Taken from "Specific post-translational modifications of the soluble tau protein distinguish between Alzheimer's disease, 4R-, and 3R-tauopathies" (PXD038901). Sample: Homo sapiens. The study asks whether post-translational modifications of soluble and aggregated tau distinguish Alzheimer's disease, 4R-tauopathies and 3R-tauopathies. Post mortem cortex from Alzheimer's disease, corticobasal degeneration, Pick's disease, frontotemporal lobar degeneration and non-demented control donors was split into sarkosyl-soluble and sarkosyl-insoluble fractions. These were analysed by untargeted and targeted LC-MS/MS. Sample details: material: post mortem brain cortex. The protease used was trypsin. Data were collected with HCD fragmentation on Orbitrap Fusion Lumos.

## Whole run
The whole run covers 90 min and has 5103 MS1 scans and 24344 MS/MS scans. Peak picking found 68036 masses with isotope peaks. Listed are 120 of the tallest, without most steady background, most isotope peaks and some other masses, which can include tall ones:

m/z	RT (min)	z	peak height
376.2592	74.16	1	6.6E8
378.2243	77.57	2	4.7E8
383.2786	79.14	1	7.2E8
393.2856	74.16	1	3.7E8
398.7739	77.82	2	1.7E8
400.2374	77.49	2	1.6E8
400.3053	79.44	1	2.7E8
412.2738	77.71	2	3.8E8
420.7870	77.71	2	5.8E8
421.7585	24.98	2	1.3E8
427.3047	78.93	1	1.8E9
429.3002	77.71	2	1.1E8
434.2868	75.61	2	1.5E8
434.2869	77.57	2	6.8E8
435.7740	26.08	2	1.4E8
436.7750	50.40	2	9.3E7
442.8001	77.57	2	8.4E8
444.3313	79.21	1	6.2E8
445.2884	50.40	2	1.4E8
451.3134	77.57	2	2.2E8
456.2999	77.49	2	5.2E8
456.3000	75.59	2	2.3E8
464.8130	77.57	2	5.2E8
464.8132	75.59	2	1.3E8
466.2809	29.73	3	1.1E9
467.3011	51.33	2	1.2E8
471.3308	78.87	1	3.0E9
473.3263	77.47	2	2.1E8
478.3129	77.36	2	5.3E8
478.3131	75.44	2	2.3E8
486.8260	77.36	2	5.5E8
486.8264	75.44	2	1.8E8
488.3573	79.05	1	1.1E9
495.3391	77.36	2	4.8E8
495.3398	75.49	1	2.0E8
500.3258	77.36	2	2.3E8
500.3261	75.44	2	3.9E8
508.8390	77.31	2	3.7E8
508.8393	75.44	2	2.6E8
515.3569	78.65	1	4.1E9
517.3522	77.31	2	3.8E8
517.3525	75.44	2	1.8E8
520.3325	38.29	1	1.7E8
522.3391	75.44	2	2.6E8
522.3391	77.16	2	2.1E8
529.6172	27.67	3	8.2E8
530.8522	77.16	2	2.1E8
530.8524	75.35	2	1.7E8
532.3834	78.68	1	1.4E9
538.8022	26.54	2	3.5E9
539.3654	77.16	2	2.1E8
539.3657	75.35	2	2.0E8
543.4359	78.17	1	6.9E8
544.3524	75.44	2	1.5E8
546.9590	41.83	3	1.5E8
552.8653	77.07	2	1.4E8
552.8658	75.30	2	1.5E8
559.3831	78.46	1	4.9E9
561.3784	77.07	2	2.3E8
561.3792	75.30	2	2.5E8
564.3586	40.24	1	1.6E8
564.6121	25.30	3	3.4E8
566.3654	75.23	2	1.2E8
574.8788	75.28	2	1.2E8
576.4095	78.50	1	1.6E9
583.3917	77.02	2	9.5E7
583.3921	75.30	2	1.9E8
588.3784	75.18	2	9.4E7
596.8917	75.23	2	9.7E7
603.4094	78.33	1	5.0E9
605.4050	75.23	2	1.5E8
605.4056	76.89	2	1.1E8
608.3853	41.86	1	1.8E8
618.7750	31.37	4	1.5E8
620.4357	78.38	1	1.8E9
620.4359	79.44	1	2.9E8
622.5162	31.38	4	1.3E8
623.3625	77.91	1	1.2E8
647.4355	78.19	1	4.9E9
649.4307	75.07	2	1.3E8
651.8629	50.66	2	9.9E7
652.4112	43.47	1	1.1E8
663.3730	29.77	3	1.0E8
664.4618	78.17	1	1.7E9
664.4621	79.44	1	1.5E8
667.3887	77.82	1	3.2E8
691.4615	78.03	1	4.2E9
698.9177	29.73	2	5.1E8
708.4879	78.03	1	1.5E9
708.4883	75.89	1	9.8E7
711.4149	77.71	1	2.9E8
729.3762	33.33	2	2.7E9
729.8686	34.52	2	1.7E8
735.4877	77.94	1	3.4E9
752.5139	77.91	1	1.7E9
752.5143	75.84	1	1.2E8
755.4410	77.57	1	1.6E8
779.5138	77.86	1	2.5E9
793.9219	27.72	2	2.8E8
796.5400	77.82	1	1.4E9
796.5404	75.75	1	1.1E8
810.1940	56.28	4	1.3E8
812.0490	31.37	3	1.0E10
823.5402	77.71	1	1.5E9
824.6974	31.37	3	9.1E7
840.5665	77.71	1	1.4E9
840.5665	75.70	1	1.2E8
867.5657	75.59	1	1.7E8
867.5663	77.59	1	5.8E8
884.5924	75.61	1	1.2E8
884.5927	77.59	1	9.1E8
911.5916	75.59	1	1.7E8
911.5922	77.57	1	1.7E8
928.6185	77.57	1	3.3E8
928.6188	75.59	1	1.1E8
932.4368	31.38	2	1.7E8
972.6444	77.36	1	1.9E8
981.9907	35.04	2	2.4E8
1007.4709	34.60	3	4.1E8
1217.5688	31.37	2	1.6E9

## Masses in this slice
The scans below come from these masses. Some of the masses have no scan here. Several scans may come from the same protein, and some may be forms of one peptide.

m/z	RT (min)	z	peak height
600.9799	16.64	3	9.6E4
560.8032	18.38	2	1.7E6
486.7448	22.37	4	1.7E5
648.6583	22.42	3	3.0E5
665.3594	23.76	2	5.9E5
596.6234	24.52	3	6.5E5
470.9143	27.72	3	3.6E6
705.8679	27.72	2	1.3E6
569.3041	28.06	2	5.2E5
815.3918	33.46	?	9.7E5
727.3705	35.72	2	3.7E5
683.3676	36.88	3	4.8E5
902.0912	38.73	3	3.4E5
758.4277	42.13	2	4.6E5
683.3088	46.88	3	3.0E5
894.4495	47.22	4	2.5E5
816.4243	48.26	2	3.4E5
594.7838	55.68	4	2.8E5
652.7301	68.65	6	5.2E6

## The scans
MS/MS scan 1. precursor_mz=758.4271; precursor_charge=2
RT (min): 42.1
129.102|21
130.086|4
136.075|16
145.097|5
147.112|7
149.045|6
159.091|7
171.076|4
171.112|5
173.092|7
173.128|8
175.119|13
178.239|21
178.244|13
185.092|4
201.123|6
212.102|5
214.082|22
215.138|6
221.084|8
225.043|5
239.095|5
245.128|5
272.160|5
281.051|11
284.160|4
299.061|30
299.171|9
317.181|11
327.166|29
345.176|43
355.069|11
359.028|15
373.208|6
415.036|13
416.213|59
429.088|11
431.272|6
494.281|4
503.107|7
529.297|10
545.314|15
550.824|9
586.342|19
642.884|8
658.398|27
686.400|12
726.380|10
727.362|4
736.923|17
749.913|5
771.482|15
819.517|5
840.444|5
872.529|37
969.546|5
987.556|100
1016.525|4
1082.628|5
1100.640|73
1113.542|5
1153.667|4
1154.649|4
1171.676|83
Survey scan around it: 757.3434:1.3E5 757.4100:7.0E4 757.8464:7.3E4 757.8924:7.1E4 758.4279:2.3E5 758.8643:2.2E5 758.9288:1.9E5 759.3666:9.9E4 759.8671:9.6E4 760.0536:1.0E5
Peptide candidates:
* [+43.0058]-TSIAIDTIINQKR, probability 90%
Fragment matches: {"173.128": "int. SI-CO", "175.119": "y1", "201.123": "int. SI", "214.082": "b2-H2O", "215.138": "int. TI", "272.160": "int. SIA", "317.181": "a3", "327.166": "b3-H2O", "345.176": "b3", "416.213": "b4", "431.272": "y3", "494.281": "y8^2+", "529.297": "b5", "545.314": "y4", "550.824": "y9^2+", "586.342": "y10^2+", "642.884": "y11^2+", "658.398": "y5", "686.400": "y12^2+", "727.362": "b7-H2O", "749.913": "prec-NH3^2+", "771.482": "y6", "840.444": "b8-H2O", "872.529": "y7", "969.546": "y8-H2O", "987.556": "y8", "1082.628": "y9-H2O", "1100.640": "y9", "1153.667": "y10-H2O", "1154.649": "y10-NH3", "1171.676": "y10"}

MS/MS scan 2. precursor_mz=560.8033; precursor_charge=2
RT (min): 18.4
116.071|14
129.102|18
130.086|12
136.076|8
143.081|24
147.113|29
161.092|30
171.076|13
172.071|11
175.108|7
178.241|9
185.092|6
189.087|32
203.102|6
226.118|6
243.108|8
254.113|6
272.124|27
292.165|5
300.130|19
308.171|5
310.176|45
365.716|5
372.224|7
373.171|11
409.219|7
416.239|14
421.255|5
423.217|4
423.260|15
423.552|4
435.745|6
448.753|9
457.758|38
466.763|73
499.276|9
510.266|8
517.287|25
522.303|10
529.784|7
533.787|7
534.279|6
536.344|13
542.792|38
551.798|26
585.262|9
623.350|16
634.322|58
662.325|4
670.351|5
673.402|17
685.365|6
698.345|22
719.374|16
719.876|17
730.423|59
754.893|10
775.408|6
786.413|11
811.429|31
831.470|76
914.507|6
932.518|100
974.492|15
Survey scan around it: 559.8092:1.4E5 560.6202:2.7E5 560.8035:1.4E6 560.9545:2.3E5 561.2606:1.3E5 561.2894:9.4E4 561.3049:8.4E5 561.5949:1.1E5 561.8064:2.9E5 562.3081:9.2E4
Peptide candidates:
* STTTGHLIYK, probability 99%
Fragment matches: {"129.102": "y1-H2O", "130.086": "y1-NH3", "136.076": "imm. Y", "147.113": "y1", "161.092": "a2", "171.076": "b2-H2O", "175.108": "int. TT-CO", "185.092": "int. TT-H2O", "189.087": "b2", "203.102": "int. TT", "272.124": "b3-H2O", "292.165": "y2-H2O", "308.171": "int. GHL", "310.176": "y2", "365.716": "y6^2+", "373.171": "b4-H2O", "409.219": "int. TGHL", "416.239": "y7^2+", "421.255": "int. GHLI", "423.260": "y3", "457.758": "y8-H2O^2+", "466.763": "y8^2+", "517.287": "y9^2+", "536.344": "y4", "551.798": "prec-H2O^2+", "585.262": "b6", "670.351": "a7", "673.402": "y5", "698.345": "b7", "730.423": "y6", "811.429": "b8", "831.470": "y7", "914.507": "y8-H2O", "932.518": "y8", "974.492": "b9"}

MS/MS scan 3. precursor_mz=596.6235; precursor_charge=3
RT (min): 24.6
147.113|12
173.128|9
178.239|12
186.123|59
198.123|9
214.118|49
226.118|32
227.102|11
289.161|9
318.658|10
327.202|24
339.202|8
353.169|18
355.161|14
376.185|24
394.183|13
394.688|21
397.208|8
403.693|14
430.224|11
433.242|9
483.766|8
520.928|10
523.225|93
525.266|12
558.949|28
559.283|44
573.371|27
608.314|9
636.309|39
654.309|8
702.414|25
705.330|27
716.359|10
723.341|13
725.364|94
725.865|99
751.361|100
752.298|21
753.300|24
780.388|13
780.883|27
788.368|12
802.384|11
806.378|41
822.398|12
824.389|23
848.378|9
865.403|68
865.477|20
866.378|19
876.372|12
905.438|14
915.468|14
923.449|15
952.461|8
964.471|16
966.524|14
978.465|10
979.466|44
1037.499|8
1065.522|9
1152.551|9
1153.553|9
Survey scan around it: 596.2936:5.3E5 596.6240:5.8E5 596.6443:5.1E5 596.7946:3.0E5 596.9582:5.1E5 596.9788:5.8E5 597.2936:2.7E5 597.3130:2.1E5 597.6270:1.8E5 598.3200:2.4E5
Peptide candidates:
* HGAGAEISTVNPEQYSK, probability 99%
Fragment matches: {"147.113": "y1", "186.123": "int. VN-CO", "214.118": "int. VN", "227.102": "int. PE", "318.658": "b7^2+", "353.169": "b8-H2O^2+", "355.161": "int. PEQ", "376.185": "y6^2+", "394.183": "b5", "397.208": "y3", "403.693": "b9-H2O^2+", "523.225": "b6", "525.266": "y4", "608.314": "a7", "636.309": "b7", "654.309": "y5", "705.330": "b8-H2O", "723.341": "b8", "751.361": "y6", "806.378": "b9-H2O", "824.389": "b9", "848.378": "y7-NH3", "865.403": "y7", "905.438": "b10-H2O", "923.449": "b10", "964.471": "y8", "1037.499": "b11", "1065.522": "y9", "1152.551": "y10", "1153.553": "y10 isotope"}
Another precursor seems to contribute: LPQPEEGATYEGIQKK, 3+, precursor 596.64. Ions: b3 339.202, y5 573.371, y6 702.414, b8 822.398, y7 865.477, y8 966.524

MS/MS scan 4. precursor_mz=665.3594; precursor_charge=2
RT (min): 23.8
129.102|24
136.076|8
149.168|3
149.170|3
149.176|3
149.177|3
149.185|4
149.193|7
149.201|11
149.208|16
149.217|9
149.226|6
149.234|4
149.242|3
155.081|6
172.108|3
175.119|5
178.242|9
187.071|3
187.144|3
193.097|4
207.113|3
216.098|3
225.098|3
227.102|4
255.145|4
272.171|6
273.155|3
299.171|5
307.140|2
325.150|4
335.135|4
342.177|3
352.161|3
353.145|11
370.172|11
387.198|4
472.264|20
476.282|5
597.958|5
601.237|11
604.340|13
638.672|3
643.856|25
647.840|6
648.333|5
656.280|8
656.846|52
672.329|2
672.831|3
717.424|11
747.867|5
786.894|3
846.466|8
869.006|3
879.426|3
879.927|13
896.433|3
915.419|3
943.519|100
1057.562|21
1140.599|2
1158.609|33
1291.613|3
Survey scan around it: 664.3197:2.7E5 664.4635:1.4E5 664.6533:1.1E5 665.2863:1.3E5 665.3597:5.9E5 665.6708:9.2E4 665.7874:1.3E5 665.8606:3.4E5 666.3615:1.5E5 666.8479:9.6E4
Peptide candidates:
* [+43.0058]-KTNPEIQSTLR, probability 45%
* K[+43.0058]TNPEIQSTLR, probability 45%
The doubt is over which residue is modified.
Fragment matches, taking the likeliest candidate: {"172.108": "b1", "175.119": "y1", "216.098": "int. TN", "227.102": "int. PE", "255.145": "b2-H2O", "273.155": "b2", "370.172": "b3-NH3", "387.198": "b3", "472.264": "y8^2+", "476.282": "y4", "604.340": "y5", "656.846": "prec-NH3^2+", "717.424": "y6", "846.466": "y7", "943.519": "y8", "1057.562": "y9", "1140.599": "y10-H2O", "1158.609": "y10"}

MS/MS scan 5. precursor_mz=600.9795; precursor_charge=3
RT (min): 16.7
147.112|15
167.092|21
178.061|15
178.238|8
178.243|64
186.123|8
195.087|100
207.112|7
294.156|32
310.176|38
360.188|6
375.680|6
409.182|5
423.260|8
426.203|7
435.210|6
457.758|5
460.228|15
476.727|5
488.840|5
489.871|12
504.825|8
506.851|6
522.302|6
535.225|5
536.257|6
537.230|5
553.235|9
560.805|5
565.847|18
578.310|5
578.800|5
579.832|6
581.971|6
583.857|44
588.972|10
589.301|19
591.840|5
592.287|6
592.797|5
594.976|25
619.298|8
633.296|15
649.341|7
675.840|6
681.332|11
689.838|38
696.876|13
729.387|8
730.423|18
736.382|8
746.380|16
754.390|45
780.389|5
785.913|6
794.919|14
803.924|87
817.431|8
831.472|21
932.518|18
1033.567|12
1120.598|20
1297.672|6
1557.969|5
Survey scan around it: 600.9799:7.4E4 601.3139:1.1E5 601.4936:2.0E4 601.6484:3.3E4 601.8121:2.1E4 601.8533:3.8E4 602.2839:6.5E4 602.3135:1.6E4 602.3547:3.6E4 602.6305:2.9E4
Compared with scan 2, this peptide measures about 680.32 Da heavier. Recurring here: scan 2's y1, y2, y3, y6, y7 and y8.
Peptide candidates:
* GHVDSGKSTTTGHLIYK, probability 99%
Fragment matches: {"147.112": "y1", "167.092": "a2", "186.123": "int. GK", "195.087": "b2", "294.156": "b3", "310.176": "y2", "360.188": "int. SGKS", "375.680": "b8-H2O^2+", "409.182": "b4", "423.260": "y3", "426.203": "b9-H2O^2+", "435.210": "b9^2+", "457.758": "y8-H2O^2+", "476.727": "b10-H2O^2+", "535.225": "b6-H2O", "536.257": "b11^2+", "553.235": "b6", "560.805": "y10^2+", "581.971": "y16^3+", "594.976": "prec-H2O^3+", "633.296": "b13^2+", "681.332": "b7", "689.838": "b14^2+", "696.876": "y13^2+", "730.423": "y6", "746.380": "b15^2+", "754.390": "y14^2+", "794.919": "y15-H2O^2+", "803.924": "y15^2+", "831.472": "y7", "932.518": "y8", "1033.567": "y9", "1120.598": "y10"}

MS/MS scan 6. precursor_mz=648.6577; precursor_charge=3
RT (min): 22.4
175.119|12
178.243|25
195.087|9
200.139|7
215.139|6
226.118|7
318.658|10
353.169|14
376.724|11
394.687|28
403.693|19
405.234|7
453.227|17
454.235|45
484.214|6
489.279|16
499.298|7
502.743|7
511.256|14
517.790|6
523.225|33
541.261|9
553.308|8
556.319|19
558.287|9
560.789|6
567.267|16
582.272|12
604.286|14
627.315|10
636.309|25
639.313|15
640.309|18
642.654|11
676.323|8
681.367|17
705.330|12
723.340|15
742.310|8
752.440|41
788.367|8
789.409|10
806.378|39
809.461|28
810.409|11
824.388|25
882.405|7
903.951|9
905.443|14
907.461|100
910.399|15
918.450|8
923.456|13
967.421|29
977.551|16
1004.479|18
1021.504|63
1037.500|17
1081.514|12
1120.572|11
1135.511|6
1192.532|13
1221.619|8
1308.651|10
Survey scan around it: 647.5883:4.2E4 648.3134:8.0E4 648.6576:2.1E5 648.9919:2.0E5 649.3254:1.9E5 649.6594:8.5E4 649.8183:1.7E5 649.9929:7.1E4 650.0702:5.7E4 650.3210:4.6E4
Relative to scan 3, the neutral mass is about 156.10 Da heavier. The peaks in common include scan 3's b6, b7, b7^2+, b8, b9, b10 and b11. Moved by the same mass, divided by the ion's charge: scan 3's y3 to 553.308 (y4 here), y4 to 681.367 (y5 here), y5 to 810.409 (y6 here), y6 to 907.461 (y7 here), y6^2+ to 454.235 (y7^2+ here).
Peptide candidates:
* HGAGAEISTVNPEQYSKR, probability 99%
Fragment matches: {"175.119": "y1", "195.087": "b2", "318.658": "b7^2+", "353.169": "b8-H2O^2+", "403.693": "b9-H2O^2+", "453.227": "b10-H2O^2+", "454.235": "y7^2+", "502.743": "y8-NH3^2+", "511.256": "y8^2+", "523.225": "b6", "553.308": "y4", "560.789": "y9^2+", "636.309": "b7", "642.654": "prec-H2O^3+", "681.367": "y5", "705.330": "b8-H2O", "723.340": "b8", "806.378": "b9-H2O", "810.409": "y6", "824.388": "b9", "903.951": "y17^2+", "905.443": "b10-H2O", "907.461": "y7", "923.456": "b10", "1004.479": "y8-NH3", "1021.504": "y8", "1037.500": "b11", "1120.572": "y9", "1221.619": "y10", "1308.651": "y11"}

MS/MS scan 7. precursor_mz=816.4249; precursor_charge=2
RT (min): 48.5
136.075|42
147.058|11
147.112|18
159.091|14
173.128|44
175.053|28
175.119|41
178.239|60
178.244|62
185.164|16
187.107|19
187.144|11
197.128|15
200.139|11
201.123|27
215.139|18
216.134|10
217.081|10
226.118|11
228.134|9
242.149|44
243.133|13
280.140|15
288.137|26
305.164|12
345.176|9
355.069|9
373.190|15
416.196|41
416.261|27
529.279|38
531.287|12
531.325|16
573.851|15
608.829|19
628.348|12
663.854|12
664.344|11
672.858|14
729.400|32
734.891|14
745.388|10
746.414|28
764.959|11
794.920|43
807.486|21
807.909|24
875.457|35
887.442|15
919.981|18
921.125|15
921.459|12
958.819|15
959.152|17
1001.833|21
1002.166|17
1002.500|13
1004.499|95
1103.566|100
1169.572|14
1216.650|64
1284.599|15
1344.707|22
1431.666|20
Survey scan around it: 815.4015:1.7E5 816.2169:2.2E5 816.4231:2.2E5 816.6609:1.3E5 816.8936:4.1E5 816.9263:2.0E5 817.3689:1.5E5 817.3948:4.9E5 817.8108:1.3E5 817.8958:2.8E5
Peptide candidates:
* [+43.0058]-MLQLVEESKDAGIR, probability 90%
Fragment matches: {"147.058": "a1", "175.053": "b1", "175.119": "y1", "216.134": "int. SK", "217.081": "int. ES", "242.149": "int. LQ", "288.137": "b2", "345.176": "int. ESK", "416.196": "b3", "416.261": "y4", "529.279": "b4", "531.287": "y5", "608.829": "y11^2+", "628.348": "b5", "663.854": "y12-H2O^2+", "664.344": "y12-NH3^2+", "672.858": "y12^2+", "729.400": "y13^2+", "746.414": "y7", "807.909": "prec-NH3^2+", "875.457": "y8", "1004.499": "y9", "1103.566": "y10", "1216.650": "y11", "1344.707": "y12"}

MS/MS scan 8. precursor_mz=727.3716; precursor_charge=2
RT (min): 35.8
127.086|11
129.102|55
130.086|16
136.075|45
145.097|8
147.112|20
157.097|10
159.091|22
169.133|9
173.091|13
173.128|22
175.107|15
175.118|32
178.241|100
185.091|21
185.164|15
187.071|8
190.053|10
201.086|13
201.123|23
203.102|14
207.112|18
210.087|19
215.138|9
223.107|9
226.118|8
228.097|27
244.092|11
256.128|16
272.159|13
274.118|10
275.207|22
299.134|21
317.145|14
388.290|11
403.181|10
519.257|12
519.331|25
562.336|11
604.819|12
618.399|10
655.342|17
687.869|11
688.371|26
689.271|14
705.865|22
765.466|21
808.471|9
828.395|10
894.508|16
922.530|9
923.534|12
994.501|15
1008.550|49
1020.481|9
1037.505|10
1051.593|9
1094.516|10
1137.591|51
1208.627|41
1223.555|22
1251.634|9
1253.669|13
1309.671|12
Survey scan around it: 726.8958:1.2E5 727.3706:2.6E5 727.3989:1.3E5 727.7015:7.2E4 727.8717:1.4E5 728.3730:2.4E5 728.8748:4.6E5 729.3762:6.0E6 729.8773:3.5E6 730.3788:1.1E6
Peptide candidates:
* [+43.0058]-TTAENEFVMLKK, probability 90%
Fragment matches: {"129.102": "y1-H2O", "130.086": "y1-NH3", "147.112": "y1", "228.097": "b2-H2O", "275.207": "y2", "299.134": "b3-H2O", "317.145": "b3", "388.290": "y3", "519.331": "y4", "604.819": "y10^2+", "618.399": "y5", "655.342": "y11^2+", "689.271": "b6", "765.466": "y6", "894.508": "y7", "1008.550": "y8", "1137.591": "y9", "1208.627": "y10", "1309.671": "y11"}

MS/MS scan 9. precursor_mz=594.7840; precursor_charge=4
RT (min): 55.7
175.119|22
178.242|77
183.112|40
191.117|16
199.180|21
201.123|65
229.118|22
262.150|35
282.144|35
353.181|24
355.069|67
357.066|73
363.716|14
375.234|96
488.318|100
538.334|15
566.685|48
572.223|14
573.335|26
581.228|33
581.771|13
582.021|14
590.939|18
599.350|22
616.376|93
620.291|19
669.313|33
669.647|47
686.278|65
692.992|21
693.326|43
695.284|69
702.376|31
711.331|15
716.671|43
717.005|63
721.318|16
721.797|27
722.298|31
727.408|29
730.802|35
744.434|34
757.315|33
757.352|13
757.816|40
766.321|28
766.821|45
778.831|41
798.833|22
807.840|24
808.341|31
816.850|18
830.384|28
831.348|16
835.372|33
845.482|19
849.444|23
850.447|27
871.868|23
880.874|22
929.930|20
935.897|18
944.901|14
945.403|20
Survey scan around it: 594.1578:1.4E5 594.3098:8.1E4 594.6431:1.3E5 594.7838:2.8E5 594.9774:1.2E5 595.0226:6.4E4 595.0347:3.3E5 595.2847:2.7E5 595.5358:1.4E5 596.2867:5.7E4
Peptide candidates:
* EVAAFAQFGSDLDAATQQLLSR with a calcium ion in place of two protons (+37.947 Da); the site is not settled, probability 40%
* anything else, probability 60%
Fragment matches: {"175.119": "y1", "201.123": "a2", "229.118": "b2", "262.150": "y2", "282.144": "b3-H2O", "353.181": "b4-H2O", "363.716": "y6-H2O^2+", "375.234": "y3", "488.318": "y4", "599.350": "y5-NH3", "616.376": "y5", "727.408": "y6-NH3", "744.434": "y6", "830.384": "y15^2+", "845.482": "y7", "929.930": "y17^2+"}

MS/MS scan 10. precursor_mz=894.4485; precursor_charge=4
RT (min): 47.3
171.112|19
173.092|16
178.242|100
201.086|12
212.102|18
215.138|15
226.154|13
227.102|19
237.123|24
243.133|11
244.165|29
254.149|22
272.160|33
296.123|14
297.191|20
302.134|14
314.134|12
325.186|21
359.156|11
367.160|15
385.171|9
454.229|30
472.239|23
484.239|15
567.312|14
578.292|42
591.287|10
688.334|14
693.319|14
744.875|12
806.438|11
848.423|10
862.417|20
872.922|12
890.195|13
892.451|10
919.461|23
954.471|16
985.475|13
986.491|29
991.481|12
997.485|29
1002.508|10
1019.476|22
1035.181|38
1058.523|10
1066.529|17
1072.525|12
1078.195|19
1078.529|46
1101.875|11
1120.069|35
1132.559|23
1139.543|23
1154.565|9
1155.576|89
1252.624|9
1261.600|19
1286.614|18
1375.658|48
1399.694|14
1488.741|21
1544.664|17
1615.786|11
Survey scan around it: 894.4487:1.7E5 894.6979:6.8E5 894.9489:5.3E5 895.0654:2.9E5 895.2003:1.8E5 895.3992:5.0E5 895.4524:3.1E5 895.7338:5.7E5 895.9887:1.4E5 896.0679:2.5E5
Peptide candidates:
* LGTAEIEDAIADHPAVPESAVIGYPHDIKGEAAFA, probability 90%
Fragment matches: {"171.112": "b2", "173.092": "int. TA", "201.086": "int. AE", "215.138": "int. EI-CO", "227.102": "int. PE", "237.123": "y2", "243.133": "int. EI", "244.165": "a3", "254.149": "b3-H2O", "272.160": "b3", "296.123": "int. PES-H2O", "302.134": "int. TAE", "314.134": "int. PES", "325.186": "b4-H2O", "359.156": "int. GTAE", "385.171": "int. PESA", "454.229": "b5-H2O", "472.239": "b5", "484.239": "int. PESAV", "567.312": "b6-H2O", "578.292": "y11^2+", "688.334": "y13^2+", "744.875": "y14^2+", "806.438": "y8", "890.195": "prec-NH3^4+", "892.451": "y26^3+", "954.471": "y28^3+", "985.475": "b20-H2O^2+", "986.491": "y19^2+", "997.485": "y29^3+", "1035.181": "y30^3+", "1058.523": "y10", "1066.529": "b11-H2O", "1078.195": "y31^3+", "1078.529": "y31^3+ isotope", "1101.875": "y32^3+", "1120.069": "y22^2+", "1154.565": "y34^3+", "1155.576": "y11", "1375.658": "y13", "1488.741": "y14"}

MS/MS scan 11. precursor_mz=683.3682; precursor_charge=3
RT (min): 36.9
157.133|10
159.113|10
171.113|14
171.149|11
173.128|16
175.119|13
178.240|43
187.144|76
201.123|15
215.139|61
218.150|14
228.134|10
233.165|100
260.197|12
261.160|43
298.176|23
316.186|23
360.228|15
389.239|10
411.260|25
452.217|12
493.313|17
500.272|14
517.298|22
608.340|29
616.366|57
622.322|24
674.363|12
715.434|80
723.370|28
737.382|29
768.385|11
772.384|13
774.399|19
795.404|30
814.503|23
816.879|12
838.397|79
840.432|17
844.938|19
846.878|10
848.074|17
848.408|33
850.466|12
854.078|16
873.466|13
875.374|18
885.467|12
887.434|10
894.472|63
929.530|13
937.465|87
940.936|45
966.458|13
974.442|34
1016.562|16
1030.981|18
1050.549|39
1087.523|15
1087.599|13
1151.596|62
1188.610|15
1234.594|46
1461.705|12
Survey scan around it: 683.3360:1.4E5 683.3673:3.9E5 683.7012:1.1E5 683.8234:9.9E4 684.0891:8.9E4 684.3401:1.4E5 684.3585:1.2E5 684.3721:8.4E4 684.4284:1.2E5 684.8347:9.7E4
Peptide candidates:
* FIVVKDSAGDSDVVVQELK, probability 99%
Fragment matches: {"233.165": "a2", "260.197": "y2", "261.160": "b2", "360.228": "b3", "389.239": "y3", "500.272": "y4-NH3", "517.298": "y4", "616.366": "y5", "715.434": "y6", "795.404": "y15^2+", "814.503": "y7", "844.938": "y16^2+", "885.467": "y17-H2O^2+", "894.472": "y17^2+", "929.530": "y8", "1016.562": "y9", "1188.610": "y11", "1234.594": "b12", "1461.705": "y14"}

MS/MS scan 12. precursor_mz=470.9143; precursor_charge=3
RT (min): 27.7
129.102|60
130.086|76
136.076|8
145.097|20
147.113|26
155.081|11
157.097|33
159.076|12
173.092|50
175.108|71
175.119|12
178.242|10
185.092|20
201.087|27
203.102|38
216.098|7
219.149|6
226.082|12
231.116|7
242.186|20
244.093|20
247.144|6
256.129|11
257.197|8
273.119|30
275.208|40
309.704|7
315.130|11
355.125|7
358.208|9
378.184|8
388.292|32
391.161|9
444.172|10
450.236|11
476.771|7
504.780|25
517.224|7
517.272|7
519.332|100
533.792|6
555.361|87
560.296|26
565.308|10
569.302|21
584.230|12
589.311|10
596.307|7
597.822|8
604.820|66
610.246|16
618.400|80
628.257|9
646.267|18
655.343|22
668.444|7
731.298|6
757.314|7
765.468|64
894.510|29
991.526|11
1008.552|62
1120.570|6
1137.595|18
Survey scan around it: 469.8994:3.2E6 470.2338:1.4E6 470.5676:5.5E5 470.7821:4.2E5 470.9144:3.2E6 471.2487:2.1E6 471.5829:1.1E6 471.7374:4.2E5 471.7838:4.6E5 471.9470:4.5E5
Against scan 8, this peptide measures about 43.01 Da lighter. The peaks in common include that scan's y4, y5, y6, y7, y8, y9, y10^2+ and y11^2+. Shifted by that mass: scan 8's b6 to 646.267.
Peptide candidates:
* TTAENEFVMLKK, probability 99%
Fragment matches: {"129.102": "y1-H2O", "130.086": "y1-NH3", "145.097": "int. TA-CO", "147.113": "y1", "155.081": "int. TA-H2O", "173.092": "int. TA", "175.108": "a2", "185.092": "b2-H2O", "201.087": "int. AE", "203.102": "b2", "216.098": "int. EN-CO", "219.149": "int. FV-CO", "226.082": "int. EN-H2O", "231.116": "int. VM", "242.186": "int. LK", "244.093": "int. EN", "247.144": "int. FV", "256.129": "b3-H2O", "257.197": "y2-H2O", "275.208": "y2", "309.704": "y5^2+", "315.130": "int. AEN", "378.184": "int. FVM", "388.292": "y3", "391.161": "int. NEF", "444.172": "int. AENE", "504.780": "y8^2+", "517.224": "b5", "519.332": "y4", "560.296": "y9-H2O^2+", "569.302": "y9^2+", "596.307": "y10-NH3^2+", "604.820": "y10^2+", "618.400": "y5", "628.257": "b6-H2O", "646.267": "b6", "655.343": "y11^2+", "765.468": "y6", "894.510": "y7", "991.526": "y8-NH3", "1008.552": "y8", "1120.570": "y9-NH3", "1137.595": "y9"}

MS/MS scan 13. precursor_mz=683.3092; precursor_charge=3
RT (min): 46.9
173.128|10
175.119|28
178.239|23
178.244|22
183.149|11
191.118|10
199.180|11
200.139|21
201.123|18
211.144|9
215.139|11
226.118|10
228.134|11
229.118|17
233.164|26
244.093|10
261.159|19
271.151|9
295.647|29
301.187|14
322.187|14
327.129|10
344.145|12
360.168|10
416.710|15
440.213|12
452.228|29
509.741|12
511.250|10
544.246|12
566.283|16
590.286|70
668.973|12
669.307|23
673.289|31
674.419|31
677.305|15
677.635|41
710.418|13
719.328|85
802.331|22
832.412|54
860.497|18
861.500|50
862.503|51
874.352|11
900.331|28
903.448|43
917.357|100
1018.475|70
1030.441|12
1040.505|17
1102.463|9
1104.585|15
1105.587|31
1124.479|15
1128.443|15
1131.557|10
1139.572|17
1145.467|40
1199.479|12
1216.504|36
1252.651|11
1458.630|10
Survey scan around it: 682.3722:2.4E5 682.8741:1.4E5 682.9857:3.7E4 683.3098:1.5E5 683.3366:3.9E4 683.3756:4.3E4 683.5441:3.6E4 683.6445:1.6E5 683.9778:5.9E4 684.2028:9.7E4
Peptide candidates:
* [+43.0058]-AREGSEEDLDALEHMFR, probability 55%
* anything else, probability 45%
Fragment matches: {"175.119": "y1", "201.123": "int. DL-CO", "229.118": "int. DL", "271.151": "b2", "295.647": "y4^2+", "322.187": "y2", "344.145": "int. DLD", "360.168": "y5^2+", "416.710": "y6^2+", "452.228": "y7^2+", "509.741": "y8^2+", "544.246": "b5", "566.283": "y9^2+", "590.286": "y4", "673.289": "b6", "677.305": "prec-H2O^3+", "677.635": "prec-NH3^3+", "719.328": "y5", "802.331": "b7", "832.412": "y6", "900.331": "b8-NH3", "903.448": "y7", "917.357": "b8", "1018.475": "y8", "1030.441": "b9", "1128.443": "b10-NH3", "1131.557": "y9", "1145.467": "b10", "1199.479": "b11-NH3", "1216.504": "b11", "1458.630": "b13"}

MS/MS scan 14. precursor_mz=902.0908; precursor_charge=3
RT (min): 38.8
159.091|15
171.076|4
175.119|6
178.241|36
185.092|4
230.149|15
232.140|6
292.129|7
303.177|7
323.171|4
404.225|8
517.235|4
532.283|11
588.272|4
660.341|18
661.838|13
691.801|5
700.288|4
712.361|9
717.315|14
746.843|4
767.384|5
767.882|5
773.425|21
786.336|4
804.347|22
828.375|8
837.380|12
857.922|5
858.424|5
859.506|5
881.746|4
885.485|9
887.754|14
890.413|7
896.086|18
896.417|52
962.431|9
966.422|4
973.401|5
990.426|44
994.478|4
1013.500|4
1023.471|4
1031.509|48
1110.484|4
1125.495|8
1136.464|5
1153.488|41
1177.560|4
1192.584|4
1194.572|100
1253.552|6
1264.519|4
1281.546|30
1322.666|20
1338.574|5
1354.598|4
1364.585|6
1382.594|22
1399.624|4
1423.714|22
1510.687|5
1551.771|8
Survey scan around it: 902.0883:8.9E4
Peptide candidates:
* [+43.0058]-SRTEAESWYQTKYEELQQTAGR, probability 50%
* anything else, probability 50%
Fragment matches: {"159.091": "imm. W", "175.119": "y1", "230.149": "int. TK", "232.140": "y2", "292.129": "int. YQ", "303.177": "y3", "404.225": "y4", "517.235": "b4", "532.283": "y5", "588.272": "b5", "660.341": "y6", "661.838": "y11^2+", "691.801": "b11^2+", "700.288": "b6-NH3", "712.361": "y12^2+", "717.315": "b6", "746.843": "b12-H2O^2+", "767.384": "y13-H2O^2+", "767.882": "y13-NH3^2+", "773.425": "y7", "786.336": "b7-H2O", "804.347": "b7", "828.375": "b13-H2O^2+", "837.380": "b13^2+", "857.922": "y14^2+", "858.424": "y14^2+ isotope", "896.086": "prec-H2O^3+", "896.417": "prec-NH3^3+", "962.431": "a8", "966.422": "b15^2+", "973.401": "b8-NH3", "990.426": "b8", "994.478": "y16^2+", "1013.500": "y9-H2O", "1031.509": "y9", "1125.495": "a9", "1136.464": "b9-NH3", "1153.488": "b9", "1194.572": "y10", "1253.552": "a10", "1264.519": "b10-NH3", "1281.546": "b10", "1322.666": "y11", "1354.598": "a11", "1364.585": "b11-H2O", "1382.594": "b11", "1423.714": "y12", "1510.687": "b12", "1551.771": "y13"}

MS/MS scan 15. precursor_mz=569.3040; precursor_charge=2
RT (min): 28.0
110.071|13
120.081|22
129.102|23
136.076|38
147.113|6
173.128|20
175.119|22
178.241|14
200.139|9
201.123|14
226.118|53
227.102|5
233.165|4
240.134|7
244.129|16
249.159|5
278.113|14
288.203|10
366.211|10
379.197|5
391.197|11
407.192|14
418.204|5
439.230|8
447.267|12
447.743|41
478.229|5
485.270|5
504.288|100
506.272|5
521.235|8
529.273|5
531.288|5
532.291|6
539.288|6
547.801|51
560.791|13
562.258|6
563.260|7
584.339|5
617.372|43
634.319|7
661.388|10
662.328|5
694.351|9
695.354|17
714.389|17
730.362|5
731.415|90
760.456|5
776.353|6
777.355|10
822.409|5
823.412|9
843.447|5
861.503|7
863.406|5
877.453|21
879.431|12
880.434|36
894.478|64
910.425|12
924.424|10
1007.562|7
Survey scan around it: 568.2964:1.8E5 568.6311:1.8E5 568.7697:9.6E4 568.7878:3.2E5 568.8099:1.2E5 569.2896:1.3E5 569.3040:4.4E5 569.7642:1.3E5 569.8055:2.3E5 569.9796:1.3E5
Peptide candidates:
* [+43.0058]-SLYNLGGSKR, probability 90%
Fragment matches: {"136.076": "imm. Y", "175.119": "y1", "226.118": "b2-H2O", "244.129": "b2", "278.113": "int. YN", "366.211": "y7^2+", "379.197": "a3", "391.197": "int. LYN", "407.192": "b3", "439.230": "y8-NH3^2+", "447.267": "y4", "447.743": "y8^2+", "504.288": "y5", "521.235": "b4", "560.791": "prec-NH3^2+", "617.372": "y6", "634.319": "b5", "714.389": "y7-NH3", "731.415": "y7", "877.453": "y8-NH3", "894.478": "y8", "1007.562": "y9"}

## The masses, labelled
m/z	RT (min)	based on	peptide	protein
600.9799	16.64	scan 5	GHVDSGKSTTTGHLIYK	EEF1A1 (or a close relative)
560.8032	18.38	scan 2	STTTGHLIYK	EEF1A1 (or a close relative)
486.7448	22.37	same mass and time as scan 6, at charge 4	HGAGAEISTVNPEQYSKR	PIP4K2B (or a close relative)
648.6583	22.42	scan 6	HGAGAEISTVNPEQYSKR	PIP4K2B (or a close relative)
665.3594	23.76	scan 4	[+43.0058]-KTNPEIQSTLR (site uncertain)	CASP14
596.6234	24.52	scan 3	HGAGAEISTVNPEQYSK	PIP4K2B (or a close relative)
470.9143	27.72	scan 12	TTAENEFVMLKK	KRT5 (or a close relative)
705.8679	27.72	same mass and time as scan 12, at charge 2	TTAENEFVMLKK	KRT5 (or a close relative)
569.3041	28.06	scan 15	[+43.0058]-SLYNLGGSKR	KRT5 (or a close relative)
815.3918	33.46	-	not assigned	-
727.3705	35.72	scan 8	[+43.0058]-TTAENEFVMLKK	KRT5 (or a close relative)
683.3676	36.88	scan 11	FIVVKDSAGDSDVVVQELK	ACSS1
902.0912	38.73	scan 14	[+43.0058]-SRTEAESWYQTKYEELQQTAGR (uncertain)	KRT5 (or a close relative), if the peptide is right
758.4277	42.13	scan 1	[+43.0058]-TSIAIDTIINQKR	ATP5F1A
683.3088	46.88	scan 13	[+43.0058]-AREGSEEDLDALEHMFR (uncertain)	CASP14, if the peptide is right
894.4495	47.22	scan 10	LGTAEIEDAIADHPAVPESAVIGYPHDIKGEAAFA	ACSS1
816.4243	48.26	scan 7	[+43.0058]-MLQLVEESKDAGIR	SNAP25
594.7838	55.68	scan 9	EVAAFAQFGSDLDAATQQLLSR with a calcium ion in place of two protons (+37.947 Da); the site is not settled (only a guess)	ATP5F1A, if the peptide is right
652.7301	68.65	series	probably an ethoxylated polymer, one of a series 44.026 Da apart in neutral mass	-

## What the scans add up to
- Scans 2 and 5: 2 peptides of Elongation factor 1-alpha 1 (EEF1A1, P68104). These scans cover residues 14-30 of its 462 residues. Each could also come from a close relative.
- Scans 3 and 6: 2 peptides of Phosphatidylinositol 5-phosphate 4-kinase type-2 beta (PIP4K2B, P78356). These scans cover residues 389-406 of its 416 residues. Each could also come from a close relative.
- Scans 8, 12 and 15: 2 peptides of Keratin, type II cytoskeletal 5 (KRT5, P13647). These scans cover residues 64-73 and 266-277 of its 590 residues. Scan 14 may belong here too.
- Scans 10 and 11: 2 peptides of Acetyl-coenzyme A synthetase 2-like, mitochondrial (ACSS1, Q9NUB1). These scans cover residues 560-613 of its 689 residues.